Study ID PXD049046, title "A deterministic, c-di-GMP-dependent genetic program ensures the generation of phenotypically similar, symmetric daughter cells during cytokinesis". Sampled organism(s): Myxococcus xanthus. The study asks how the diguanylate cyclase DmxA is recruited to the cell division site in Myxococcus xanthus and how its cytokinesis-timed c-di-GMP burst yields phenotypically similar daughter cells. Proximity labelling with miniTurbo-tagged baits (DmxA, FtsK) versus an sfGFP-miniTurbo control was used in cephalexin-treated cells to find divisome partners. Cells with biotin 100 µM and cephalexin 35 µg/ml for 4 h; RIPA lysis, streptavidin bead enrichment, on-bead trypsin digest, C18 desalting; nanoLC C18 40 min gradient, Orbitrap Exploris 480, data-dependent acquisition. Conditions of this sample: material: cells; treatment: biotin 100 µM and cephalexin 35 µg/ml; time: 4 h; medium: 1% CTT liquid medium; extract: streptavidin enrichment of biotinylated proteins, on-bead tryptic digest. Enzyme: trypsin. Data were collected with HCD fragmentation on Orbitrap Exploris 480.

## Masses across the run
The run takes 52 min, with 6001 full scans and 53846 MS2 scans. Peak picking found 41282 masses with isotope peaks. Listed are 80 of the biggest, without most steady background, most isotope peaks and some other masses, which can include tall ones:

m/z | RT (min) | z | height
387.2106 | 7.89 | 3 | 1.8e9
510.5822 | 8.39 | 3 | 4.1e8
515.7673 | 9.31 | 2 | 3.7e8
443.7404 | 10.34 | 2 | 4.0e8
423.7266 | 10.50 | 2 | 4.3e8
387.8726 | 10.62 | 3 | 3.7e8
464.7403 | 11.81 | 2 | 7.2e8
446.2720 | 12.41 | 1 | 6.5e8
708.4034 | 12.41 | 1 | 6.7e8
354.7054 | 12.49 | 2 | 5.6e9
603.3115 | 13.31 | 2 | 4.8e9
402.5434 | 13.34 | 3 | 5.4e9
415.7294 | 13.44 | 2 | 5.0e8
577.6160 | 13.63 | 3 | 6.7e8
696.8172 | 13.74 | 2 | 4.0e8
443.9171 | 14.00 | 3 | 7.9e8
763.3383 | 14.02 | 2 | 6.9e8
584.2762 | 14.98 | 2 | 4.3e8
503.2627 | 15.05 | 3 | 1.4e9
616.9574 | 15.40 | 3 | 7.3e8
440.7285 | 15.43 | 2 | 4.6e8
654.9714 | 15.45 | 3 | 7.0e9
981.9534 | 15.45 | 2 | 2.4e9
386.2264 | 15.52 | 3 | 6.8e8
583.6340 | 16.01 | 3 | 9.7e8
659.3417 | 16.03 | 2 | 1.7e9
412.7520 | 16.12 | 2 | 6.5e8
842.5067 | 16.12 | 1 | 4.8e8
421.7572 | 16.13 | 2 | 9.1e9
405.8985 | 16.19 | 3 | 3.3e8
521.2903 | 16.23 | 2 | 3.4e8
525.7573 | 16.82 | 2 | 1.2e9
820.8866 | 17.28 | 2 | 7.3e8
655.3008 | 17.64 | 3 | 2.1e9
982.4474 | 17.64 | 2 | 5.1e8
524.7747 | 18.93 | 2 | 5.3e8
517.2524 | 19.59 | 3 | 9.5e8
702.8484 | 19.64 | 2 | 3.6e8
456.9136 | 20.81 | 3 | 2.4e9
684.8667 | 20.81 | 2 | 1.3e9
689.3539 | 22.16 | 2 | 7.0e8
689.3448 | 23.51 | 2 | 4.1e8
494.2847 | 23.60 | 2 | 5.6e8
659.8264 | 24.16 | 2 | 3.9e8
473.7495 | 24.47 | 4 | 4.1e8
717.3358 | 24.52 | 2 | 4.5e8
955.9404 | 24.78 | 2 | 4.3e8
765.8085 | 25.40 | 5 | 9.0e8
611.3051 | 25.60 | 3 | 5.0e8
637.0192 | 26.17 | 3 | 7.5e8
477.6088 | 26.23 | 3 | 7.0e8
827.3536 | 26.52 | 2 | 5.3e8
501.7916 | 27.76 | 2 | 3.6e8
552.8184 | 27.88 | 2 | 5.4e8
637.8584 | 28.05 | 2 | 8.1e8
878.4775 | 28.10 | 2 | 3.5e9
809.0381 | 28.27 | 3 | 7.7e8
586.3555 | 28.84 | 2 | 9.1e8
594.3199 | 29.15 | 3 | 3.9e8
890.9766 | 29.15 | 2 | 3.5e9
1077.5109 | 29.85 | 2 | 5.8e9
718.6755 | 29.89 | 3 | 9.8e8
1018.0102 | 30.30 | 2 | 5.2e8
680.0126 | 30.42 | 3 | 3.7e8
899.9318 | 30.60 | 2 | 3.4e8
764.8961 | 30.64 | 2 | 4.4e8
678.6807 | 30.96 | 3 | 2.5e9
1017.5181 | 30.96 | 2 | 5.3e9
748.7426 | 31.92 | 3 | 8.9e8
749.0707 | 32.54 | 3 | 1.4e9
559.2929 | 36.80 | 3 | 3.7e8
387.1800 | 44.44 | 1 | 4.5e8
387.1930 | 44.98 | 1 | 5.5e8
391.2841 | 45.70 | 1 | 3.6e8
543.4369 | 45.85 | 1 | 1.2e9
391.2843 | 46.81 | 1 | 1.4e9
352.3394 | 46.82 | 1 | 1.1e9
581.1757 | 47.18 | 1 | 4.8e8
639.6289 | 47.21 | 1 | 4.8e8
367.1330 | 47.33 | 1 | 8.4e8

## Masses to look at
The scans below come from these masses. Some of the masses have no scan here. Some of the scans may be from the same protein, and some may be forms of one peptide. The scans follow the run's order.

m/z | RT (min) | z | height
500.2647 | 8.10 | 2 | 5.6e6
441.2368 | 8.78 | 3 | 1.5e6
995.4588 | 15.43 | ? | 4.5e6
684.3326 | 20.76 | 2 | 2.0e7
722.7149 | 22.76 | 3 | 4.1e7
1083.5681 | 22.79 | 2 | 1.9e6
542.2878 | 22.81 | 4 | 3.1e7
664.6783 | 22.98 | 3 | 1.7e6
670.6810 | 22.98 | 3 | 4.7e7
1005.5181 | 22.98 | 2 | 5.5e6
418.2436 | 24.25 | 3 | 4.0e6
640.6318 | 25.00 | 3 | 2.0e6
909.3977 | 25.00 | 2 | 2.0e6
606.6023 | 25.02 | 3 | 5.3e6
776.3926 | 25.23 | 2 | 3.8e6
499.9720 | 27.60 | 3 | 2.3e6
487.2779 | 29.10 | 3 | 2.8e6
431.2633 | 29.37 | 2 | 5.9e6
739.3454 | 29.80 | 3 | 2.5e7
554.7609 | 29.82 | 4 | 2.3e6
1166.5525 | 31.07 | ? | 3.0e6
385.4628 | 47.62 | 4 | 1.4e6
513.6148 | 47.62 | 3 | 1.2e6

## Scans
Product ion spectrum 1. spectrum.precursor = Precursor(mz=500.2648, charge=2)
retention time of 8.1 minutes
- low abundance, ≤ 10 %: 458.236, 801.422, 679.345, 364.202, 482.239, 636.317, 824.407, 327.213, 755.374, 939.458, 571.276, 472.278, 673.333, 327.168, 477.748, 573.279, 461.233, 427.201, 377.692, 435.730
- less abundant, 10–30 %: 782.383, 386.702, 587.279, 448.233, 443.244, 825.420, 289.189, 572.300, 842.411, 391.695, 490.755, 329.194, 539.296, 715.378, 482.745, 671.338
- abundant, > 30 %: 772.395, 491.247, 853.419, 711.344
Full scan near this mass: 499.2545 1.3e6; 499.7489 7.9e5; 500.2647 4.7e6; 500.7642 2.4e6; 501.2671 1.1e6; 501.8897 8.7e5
Call: NIGKEEGPR
Confidence: 0.99
Also possible: none found
Source protein: ATP synthase subunit a (atpB, Q1DFA0)
Fragment matches: b6-18^2 = 327.168, y3 = 329.194, y7-18^2 = 377.692, y7^2 = 386.702, y8^2 = 443.244, y4 = 458.236, y5 = 587.279, b6 = 671.338, y6 = 715.378, y7-17 = 755.374, y7 = 772.395, b8 = 825.420

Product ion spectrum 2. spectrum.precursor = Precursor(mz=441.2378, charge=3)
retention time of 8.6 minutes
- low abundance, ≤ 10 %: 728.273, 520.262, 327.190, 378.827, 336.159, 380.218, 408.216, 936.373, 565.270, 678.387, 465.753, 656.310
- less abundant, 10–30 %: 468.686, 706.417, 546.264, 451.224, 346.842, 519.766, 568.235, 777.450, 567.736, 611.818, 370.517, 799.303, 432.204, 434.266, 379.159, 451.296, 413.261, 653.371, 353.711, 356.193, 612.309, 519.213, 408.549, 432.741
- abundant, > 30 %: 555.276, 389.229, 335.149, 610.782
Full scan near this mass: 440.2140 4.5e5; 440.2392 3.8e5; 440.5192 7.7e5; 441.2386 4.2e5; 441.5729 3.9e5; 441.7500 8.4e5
Call: VIAHGPDRETAR
Confidence: 0.85
Also possible: anything else (prob. 0.15)
Source protein: Acetyl-CoA carboxylase, biotin carboxylase (accC, Q1DG58)
Fragment matches: y9^3 = 346.842, y10^3 = 370.517, y11^3 = 408.216, y11^3 13C = 408.549, y8^2 = 451.224, y9^2 = 519.766, y10-18^2 = 546.264, y10^2 = 555.276, y11^2 = 611.818

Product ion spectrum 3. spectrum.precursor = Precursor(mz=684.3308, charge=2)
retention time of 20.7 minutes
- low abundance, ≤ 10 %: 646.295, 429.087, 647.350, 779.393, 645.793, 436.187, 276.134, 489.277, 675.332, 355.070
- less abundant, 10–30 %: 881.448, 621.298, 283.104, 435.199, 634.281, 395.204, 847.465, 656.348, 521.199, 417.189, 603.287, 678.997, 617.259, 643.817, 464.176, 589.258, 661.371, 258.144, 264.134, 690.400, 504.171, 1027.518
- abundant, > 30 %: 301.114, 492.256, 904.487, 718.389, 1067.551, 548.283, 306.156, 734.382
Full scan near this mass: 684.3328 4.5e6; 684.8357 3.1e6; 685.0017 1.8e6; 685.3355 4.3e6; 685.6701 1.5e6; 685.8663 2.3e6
Call: DGQYGLIEPHAPA
Confidence: 0.99
Also possible: none found
Source protein: Ribosome hibernation promoting factor (raiA, A0A7Y4MNJ1)
Fragment matches: y3 = 258.144, b3-18 = 283.104, b3 = 301.114, int PHA = 306.156, y4 = 395.204, int EPHA = 435.199, b4 = 464.176, y5 = 492.256, b5-17 = 504.171, b5 = 521.199, y6-18 = 603.287, b6-17 = 617.259, y6 = 621.298, b6 = 634.281, precursor-18^2 = 675.332, y7 = 734.382, y8 = 847.465, y9 = 904.487, y10 = 1067.551

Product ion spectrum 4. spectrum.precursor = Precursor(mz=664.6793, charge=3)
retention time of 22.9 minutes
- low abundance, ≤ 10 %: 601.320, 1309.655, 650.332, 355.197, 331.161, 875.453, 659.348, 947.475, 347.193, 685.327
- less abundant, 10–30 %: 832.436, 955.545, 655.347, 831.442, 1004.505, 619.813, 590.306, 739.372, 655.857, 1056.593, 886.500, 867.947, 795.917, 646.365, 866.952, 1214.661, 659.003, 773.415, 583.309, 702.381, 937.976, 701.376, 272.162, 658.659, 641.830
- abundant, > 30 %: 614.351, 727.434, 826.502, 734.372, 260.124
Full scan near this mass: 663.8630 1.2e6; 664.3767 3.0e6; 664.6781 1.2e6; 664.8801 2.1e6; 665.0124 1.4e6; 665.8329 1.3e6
Call: KDGQYGLIEPHAPAIAATGT(-h2o)
Confidence: 0.20
Also possible: KDGQYGLIEPHAPAIAAT(-h2o)GT (prob. 0.20); anything else (prob. 0.60)
The peaks do not settle the modification site.
Source protein: Ribosome hibernation promoting factor (raiA, A0A7Y4MNJ1), if the peptide is right
Fragment matches for the leading candidate: y3 = 260.124, y4 = 331.161, b11^2 = 619.813, precursor-17^3 = 659.003, b14^2 = 739.372, y16-18^2 = 773.415, b15^2 = 795.917, b16^2 = 831.442, b17^2 = 866.952, b8 = 875.453, b9 = 1004.505, b12 = 1309.655

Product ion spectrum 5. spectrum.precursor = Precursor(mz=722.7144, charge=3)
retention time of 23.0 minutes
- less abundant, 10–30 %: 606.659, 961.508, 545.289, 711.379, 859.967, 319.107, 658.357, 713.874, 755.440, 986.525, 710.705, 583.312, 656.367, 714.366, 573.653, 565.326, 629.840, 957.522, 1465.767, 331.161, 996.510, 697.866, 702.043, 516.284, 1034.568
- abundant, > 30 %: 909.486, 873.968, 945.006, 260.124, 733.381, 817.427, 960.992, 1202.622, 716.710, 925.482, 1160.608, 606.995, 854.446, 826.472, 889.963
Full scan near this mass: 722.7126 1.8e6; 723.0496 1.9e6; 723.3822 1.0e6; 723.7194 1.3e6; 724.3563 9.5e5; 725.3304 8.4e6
Call: RKDGQYGLIEPHAPAIAATGT
Confidence: 0.90
Also possible: none found
Source protein: Ribosome hibernation promoting factor (raiA, A0A7Y4MNJ1)
Fragment matches: y3-18 = 260.124, y4-18 = 331.161, b9^2 = 516.284, b12^2 = 697.866, precursor-18^3 = 716.710, b13^2 = 733.381, b15^2 = 817.427, b16^2 = 873.968, y10 = 909.486, b18^2 = 945.006, b19-18^2 = 986.525, y20-18^2 = 996.510, b10 = 1160.608, b13 = 1465.767

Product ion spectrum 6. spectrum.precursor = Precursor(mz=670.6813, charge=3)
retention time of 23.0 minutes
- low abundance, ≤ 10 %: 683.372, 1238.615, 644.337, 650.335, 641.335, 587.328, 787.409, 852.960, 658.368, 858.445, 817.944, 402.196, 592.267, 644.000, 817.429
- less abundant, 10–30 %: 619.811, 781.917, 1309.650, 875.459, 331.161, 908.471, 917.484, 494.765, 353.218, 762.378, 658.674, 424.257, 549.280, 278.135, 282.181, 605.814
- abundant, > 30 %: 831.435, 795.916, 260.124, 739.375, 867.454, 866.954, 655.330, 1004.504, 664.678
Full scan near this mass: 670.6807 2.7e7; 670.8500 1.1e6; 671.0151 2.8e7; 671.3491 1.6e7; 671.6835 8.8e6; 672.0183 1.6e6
Relative to scan 5, the neutral mass is about 156.10 Da lighter. Moved by the same mass, divided by the ion's charge: scan 5's b10 to 1004.504 (b9 here), b12^2 to 619.811 (b11^2 here), b13 to 1309.650 (b12 here), b13^2 to 655.330 (b12^2 here), b15^2 to 739.375 (b14^2 here).
Call: KDGQYGLIEPHAPAIAATGT
Confidence: 0.99
Also possible: none found
Source protein: Ribosome hibernation promoting factor (raiA, A0A7Y4MNJ1)
Fragment matches: y3-18 = 260.124, y3 = 278.135, int PAI = 282.181, y4-18 = 331.161, int APAI = 353.218, y5-18 = 402.196, int PAIAA = 424.257, y11-18^2 = 494.765, int PHAPAI = 587.328, b5 = 592.267, b11^2 = 619.811, b12^2 = 655.330, precursor-18^3 = 664.678, y8-18 = 683.372, b14^2 = 739.375, b7 = 762.378, b15-17^2 = 787.409, b15^2 = 795.916, b16^2 = 831.435, b17^2 = 866.954, b17^2 13C = 867.454, b8 = 875.459, b18-18^2 = 908.471, b18^2 = 917.484, b9 = 1004.504, b11 = 1238.615, b12 = 1309.650

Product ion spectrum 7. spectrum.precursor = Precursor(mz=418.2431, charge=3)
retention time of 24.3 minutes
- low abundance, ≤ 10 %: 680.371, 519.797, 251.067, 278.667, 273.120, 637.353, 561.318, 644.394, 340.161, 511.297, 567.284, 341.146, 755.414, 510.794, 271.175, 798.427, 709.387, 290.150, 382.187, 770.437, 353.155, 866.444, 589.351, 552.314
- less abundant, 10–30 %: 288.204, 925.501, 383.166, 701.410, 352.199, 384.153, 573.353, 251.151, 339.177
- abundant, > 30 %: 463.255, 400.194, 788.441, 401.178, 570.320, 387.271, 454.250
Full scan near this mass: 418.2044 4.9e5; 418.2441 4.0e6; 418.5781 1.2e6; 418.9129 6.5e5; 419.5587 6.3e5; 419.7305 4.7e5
Call: ITIHSGAWVLR
Confidence: 0.99
Also possible: none found
Source protein: Ribosome hibernation promoting factor (raiA, A0A7Y4MNJ1)
Fragment matches: int IH = 251.151, y2-17 = 271.175, y4-17^2 = 278.667, y2 = 288.204, int TIH = 352.199, int HSGA = 353.155, y3 = 387.271, y8-18^2 = 454.250, y8^2 = 463.255, y9-18^2 = 510.794, y9-18^2 13C = 511.297, y9^2 = 519.797, b5 = 552.314, y10-18^2 = 561.318, y10^2 = 570.320, y4 = 573.353, y5 = 644.394, b7 = 680.371, y6 = 701.410, y7-18 = 770.437, y7 = 788.441, y8 = 925.501

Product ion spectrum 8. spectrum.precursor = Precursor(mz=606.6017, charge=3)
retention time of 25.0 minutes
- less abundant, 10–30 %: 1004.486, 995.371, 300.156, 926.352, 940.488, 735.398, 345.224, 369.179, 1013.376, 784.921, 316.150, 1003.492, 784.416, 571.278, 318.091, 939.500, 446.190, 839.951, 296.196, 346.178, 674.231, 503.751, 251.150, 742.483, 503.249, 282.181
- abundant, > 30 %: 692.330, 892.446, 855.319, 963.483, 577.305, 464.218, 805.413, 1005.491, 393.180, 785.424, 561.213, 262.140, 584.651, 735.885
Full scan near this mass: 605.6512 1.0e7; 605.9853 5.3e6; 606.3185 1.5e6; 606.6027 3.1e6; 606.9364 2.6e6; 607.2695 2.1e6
Call: DKSDDMYASIDLAMDK
Confidence: 0.99
Also possible: none found
Source protein: Ribosome hibernation promoting factor (raiA, A0A7Y4MNJ1)
Fragment matches: y2 = 262.140, int DLA = 300.156, int SID = 316.150, int SDD = 318.091, y3 = 393.180, b4 = 446.190, y4 = 464.218, b5 = 561.213, y5 = 577.305, y6 = 692.330, y7 = 805.413, b7 = 855.319, y8 = 892.446, b8 = 926.352, y9 = 963.483, b9-18 = 995.371

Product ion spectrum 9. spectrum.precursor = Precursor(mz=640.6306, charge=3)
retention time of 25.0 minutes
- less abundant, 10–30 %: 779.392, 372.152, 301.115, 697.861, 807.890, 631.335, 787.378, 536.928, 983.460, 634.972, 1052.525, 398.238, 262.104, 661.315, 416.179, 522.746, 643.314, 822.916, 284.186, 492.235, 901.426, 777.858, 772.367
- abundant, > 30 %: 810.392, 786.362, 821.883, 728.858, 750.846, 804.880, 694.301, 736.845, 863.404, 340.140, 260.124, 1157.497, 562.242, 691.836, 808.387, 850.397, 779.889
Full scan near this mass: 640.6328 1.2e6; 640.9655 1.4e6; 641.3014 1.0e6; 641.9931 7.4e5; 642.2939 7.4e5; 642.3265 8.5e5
Call: DGQYGLIEPHAPAIAATGT, carrying a calcium ion in place of two protons (+37.947 Da) at an undetermined site
Confidence: 0.40
Also possible: anything else (prob. 0.60)
Source protein: Ribosome hibernation promoting factor (raiA, A0A7Y4MNJ1), if the peptide is right
Fragment matches: y3-18 = 260.124, b3 = 301.115, b13^2 = 694.301, y15^2 = 728.858, b14^2 = 750.846, b15-17^2 = 777.858, b15^2 = 786.362, y16^2 = 810.392, b16^2 = 821.883, b17-18^2 = 863.404

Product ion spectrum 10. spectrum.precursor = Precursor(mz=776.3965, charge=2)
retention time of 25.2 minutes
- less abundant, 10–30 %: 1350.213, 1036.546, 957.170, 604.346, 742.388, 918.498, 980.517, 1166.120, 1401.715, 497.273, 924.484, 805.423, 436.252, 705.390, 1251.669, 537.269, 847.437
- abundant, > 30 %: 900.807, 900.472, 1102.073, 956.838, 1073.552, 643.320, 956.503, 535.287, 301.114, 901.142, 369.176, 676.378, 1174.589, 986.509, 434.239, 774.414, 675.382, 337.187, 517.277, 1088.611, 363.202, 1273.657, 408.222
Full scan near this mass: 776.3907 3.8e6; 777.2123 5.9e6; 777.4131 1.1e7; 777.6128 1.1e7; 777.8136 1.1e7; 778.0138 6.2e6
Against scan 3, the neutral mass is about 184.13 Da heavier. The peaks in common include that scan's b3. Shifted by that mass: scan 3's y5 to 676.378 (y7 here), y6 to 805.423 (y8 here), y7 to 918.498 (y9 here), y9 to 1088.611 (y11 here), y10 to 1251.669 (y12 here).
Call: DGQYGLIEPHAPAIA
Confidence: 0.75
Also possible: anything else (prob. 0.25)
Source protein: Ribosome hibernation promoting factor (raiA, A0A7Y4MNJ1), if the peptide is right
Fragment matches: b3 = 301.114, y7 = 676.378, y8 = 805.423, y9 = 918.498, y11 = 1088.611, y12 = 1251.669

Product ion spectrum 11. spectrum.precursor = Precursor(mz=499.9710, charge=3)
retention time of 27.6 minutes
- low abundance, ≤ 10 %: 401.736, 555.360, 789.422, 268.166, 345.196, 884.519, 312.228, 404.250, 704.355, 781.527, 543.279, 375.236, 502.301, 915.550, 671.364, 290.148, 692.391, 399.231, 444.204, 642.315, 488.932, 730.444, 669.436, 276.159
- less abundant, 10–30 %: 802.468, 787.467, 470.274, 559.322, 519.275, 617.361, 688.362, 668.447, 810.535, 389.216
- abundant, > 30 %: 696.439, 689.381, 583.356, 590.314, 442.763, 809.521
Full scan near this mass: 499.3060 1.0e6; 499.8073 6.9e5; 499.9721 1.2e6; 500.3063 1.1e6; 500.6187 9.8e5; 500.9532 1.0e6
Call: RLEALLIVADKEK
Confidence: 0.99
Also possible: none found
Source protein: ATP-dependent protease subunit HslV (hslV, Q84F94)
Fragment matches: y2 = 276.159, y6^2 = 345.196, b3 = 399.231, y7^2 = 401.736, y3 = 404.250, b4 = 470.274, y4 = 519.275, a5 = 555.360, b5 = 583.356, y5 = 590.314, a6 = 668.447, y6-18 = 671.364, y6 = 689.381, b6 = 696.439, a7 = 781.527, y7 = 802.468, b7 = 809.521, y8 = 915.550

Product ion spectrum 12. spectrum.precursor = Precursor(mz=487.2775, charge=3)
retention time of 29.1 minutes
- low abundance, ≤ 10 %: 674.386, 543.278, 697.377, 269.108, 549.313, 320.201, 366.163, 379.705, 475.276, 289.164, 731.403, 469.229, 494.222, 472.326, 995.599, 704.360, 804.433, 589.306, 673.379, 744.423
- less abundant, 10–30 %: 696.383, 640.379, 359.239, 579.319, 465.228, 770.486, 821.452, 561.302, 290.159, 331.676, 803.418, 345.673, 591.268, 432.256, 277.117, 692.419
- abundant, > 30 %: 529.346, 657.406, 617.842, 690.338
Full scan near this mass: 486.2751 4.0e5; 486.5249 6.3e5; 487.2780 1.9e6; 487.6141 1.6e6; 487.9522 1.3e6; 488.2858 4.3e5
Call: VPHMPQLQGLLAR
Confidence: 0.99
Also possible: none found
Source protein: non-specific serine/threonine protein kinase (BHS09_22560, A0AAE6G2M3)
Fragment matches: int HM = 269.108, b6^2 = 345.673, y3 = 359.239, b4 = 465.228, y4 = 472.326, y5 = 529.346, int PHMPQ = 591.268, y6-17 = 640.379, y6 = 657.406, b6 = 690.338, y7 = 770.486, b7 = 803.418, y9 = 995.599

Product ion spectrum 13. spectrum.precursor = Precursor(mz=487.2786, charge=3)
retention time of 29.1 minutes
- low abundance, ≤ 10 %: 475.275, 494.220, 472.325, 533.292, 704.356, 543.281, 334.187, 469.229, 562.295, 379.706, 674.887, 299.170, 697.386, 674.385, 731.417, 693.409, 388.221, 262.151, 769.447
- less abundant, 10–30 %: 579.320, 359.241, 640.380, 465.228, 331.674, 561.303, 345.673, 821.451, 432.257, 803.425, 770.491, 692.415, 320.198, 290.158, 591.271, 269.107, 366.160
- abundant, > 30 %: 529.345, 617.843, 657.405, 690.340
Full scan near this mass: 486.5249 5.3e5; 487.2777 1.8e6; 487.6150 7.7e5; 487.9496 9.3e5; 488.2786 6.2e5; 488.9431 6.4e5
The same precursor as scan 12 and at about the same time. Shared peaks include scan 12's b6, b6^2, b7, y3, y4, y5, y6 and y7.
Call: VPHMPQLQGLLAR
Confidence: 0.99
Also possible: none found
Source protein: non-specific serine/threonine protein kinase (BHS09_22560, A0AAE6G2M3)
Fragment matches: int HM = 269.107, int LQG = 299.170, b3 = 334.187, b6^2 = 345.673, y3 = 359.241, int PHM = 366.160, b4 = 465.228, y4 = 472.325, int HMPQ = 494.220, y5 = 529.345, int PHMPQ = 591.271, y6-17 = 640.380, y6 = 657.405, b6 = 690.340, int PHMPQL = 704.356, y7 = 770.491, b7 = 803.425

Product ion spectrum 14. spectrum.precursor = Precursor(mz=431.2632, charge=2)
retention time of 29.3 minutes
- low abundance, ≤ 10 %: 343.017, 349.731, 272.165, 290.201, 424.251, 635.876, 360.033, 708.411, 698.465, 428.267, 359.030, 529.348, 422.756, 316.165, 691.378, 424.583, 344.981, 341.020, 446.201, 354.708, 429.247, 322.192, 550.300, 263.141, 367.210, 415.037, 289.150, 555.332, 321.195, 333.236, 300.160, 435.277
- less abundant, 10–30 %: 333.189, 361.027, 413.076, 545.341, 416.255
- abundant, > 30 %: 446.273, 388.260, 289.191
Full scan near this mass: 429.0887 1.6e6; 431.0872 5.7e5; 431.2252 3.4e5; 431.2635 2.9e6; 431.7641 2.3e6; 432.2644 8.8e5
Call: no peptide assigned

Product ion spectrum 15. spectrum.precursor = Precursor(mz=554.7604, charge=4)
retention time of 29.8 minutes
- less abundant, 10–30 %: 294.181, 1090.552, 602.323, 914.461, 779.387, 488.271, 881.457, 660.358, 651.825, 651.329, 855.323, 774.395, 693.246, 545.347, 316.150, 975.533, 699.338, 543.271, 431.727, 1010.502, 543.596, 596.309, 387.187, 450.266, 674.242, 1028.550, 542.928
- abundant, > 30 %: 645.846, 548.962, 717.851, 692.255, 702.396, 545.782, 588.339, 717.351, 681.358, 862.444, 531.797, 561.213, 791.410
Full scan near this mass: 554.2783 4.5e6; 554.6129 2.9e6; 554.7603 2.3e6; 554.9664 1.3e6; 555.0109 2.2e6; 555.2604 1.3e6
Compared with scan 8, this peptide measures about 398.23 Da heavier. Recurring here: that scan's b5 and b7. Shifted by that mass: scan 8's y2 to 660.358 (y5 here), y3 to 791.410 (y6 here), y4 to 862.444 (y7 here), y5 to 975.533 (y8 here), y6 to 1090.552 (y9 here).
Call: DKSDDMYASIDLAMDKIER
Confidence: 0.99
Also possible: none found
Source protein: Ribosome hibernation promoting factor (raiA, A0A7Y4MNJ1)
Fragment matches: int SID = 316.150, int ASID = 387.187, y7^2 = 431.727, y8^2 = 488.271, y4 = 545.347, y9^2 = 545.782, b5 = 561.213, y10^2 = 602.323, y11^2 = 645.846, y5 = 660.358, b6-18 = 674.242, y12^2 = 681.358, b6 = 692.255, y6-17 = 774.395, y6 = 791.410, b7 = 855.323, y7 = 862.444, y8 = 975.533, y9 = 1090.552

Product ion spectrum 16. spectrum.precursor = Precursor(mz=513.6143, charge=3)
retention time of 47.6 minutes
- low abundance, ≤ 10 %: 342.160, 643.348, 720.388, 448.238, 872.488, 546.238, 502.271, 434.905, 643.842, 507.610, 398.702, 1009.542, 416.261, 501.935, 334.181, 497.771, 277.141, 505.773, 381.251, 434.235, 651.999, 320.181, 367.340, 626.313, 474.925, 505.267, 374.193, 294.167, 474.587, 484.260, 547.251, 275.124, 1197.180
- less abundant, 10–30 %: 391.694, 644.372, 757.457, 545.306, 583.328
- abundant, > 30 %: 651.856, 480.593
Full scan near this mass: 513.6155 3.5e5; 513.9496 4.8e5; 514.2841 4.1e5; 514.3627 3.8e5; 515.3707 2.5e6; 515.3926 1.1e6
Call: VHHRHDLVEQLR
Confidence: 0.99
Also possible: none found
Source protein: Ribosome hibernation promoting factor (raiA, A0A7Y4MNJ1)
Fragment matches: int HH = 275.124, int HR = 294.167, b5^2 = 334.181, b3 = 374.193, b6^2 = 391.694, y3 = 416.261, y10^3 = 434.905, b7^2 = 448.238, y11^3 = 480.593, b8^2 = 497.771, precursor-18^3 = 507.610, y4 = 545.306, y9^2 = 583.328, b10^2 = 626.313, y10-17^2 = 643.348, y5 = 644.372, y10^2 = 651.856, y11^2 = 720.388, y6 = 757.457, y7 = 872.488, y8 = 1009.542

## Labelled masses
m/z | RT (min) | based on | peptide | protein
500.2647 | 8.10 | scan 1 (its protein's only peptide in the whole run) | NIGKEEGPR | atpB (rests on one peptide)
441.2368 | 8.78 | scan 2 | VIAHGPDRETAR | accC
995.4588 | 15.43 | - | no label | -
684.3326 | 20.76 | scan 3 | DGQYGLIEPHAPA | raiA
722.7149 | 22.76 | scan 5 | RKDGQYGLIEPHAPAIAATGT | raiA
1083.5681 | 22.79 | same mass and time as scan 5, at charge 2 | RKDGQYGLIEPHAPAIAATGT | raiA
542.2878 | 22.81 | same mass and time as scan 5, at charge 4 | RKDGQYGLIEPHAPAIAATGT | raiA
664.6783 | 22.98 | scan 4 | KDGQYGLIEPHAPAIAATGT(-h2o) (only a guess) | raiA, if the peptide is right
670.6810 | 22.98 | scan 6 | KDGQYGLIEPHAPAIAATGT | raiA
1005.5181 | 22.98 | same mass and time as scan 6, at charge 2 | KDGQYGLIEPHAPAIAATGT | raiA
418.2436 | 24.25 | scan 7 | ITIHSGAWVLR | raiA
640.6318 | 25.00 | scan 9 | DGQYGLIEPHAPAIAATGT + a calcium ion in place of two protons (+37.947 Da) (site open) (only a guess) | raiA, if the peptide is right
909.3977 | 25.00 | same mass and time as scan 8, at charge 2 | DKSDDMYASIDLAMDK | raiA
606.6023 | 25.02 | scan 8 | DKSDDMYASIDLAMDK | raiA
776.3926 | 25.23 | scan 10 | DGQYGLIEPHAPAIA (uncertain) | raiA, if the peptide is right
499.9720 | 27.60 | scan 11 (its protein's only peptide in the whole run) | RLEALLIVADKEK | hslV (rests on one peptide)
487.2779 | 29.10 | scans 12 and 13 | VPHMPQLQGLLAR | non-specific serine/threonine protein kinase (A0AAE6G2M3)
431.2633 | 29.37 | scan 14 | no label | -
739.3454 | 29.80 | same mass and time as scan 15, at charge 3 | DKSDDMYASIDLAMDKIER | raiA
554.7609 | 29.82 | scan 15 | DKSDDMYASIDLAMDKIER | raiA
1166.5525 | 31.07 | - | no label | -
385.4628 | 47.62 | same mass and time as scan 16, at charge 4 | VHHRHDLVEQLR | raiA
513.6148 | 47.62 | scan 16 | VHHRHDLVEQLR | raiA

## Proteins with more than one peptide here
- Scans 3, 5, 6, 7, 8, 15 and 16: 7 peptides of Ribosome hibernation promoting factor (raiA, A0A7Y4MNJ1). These scans cover residues 52-62, 65-83, 101-112 and 202-222 of its 222 residues. Scans 4, 9 and 10 may belong here too.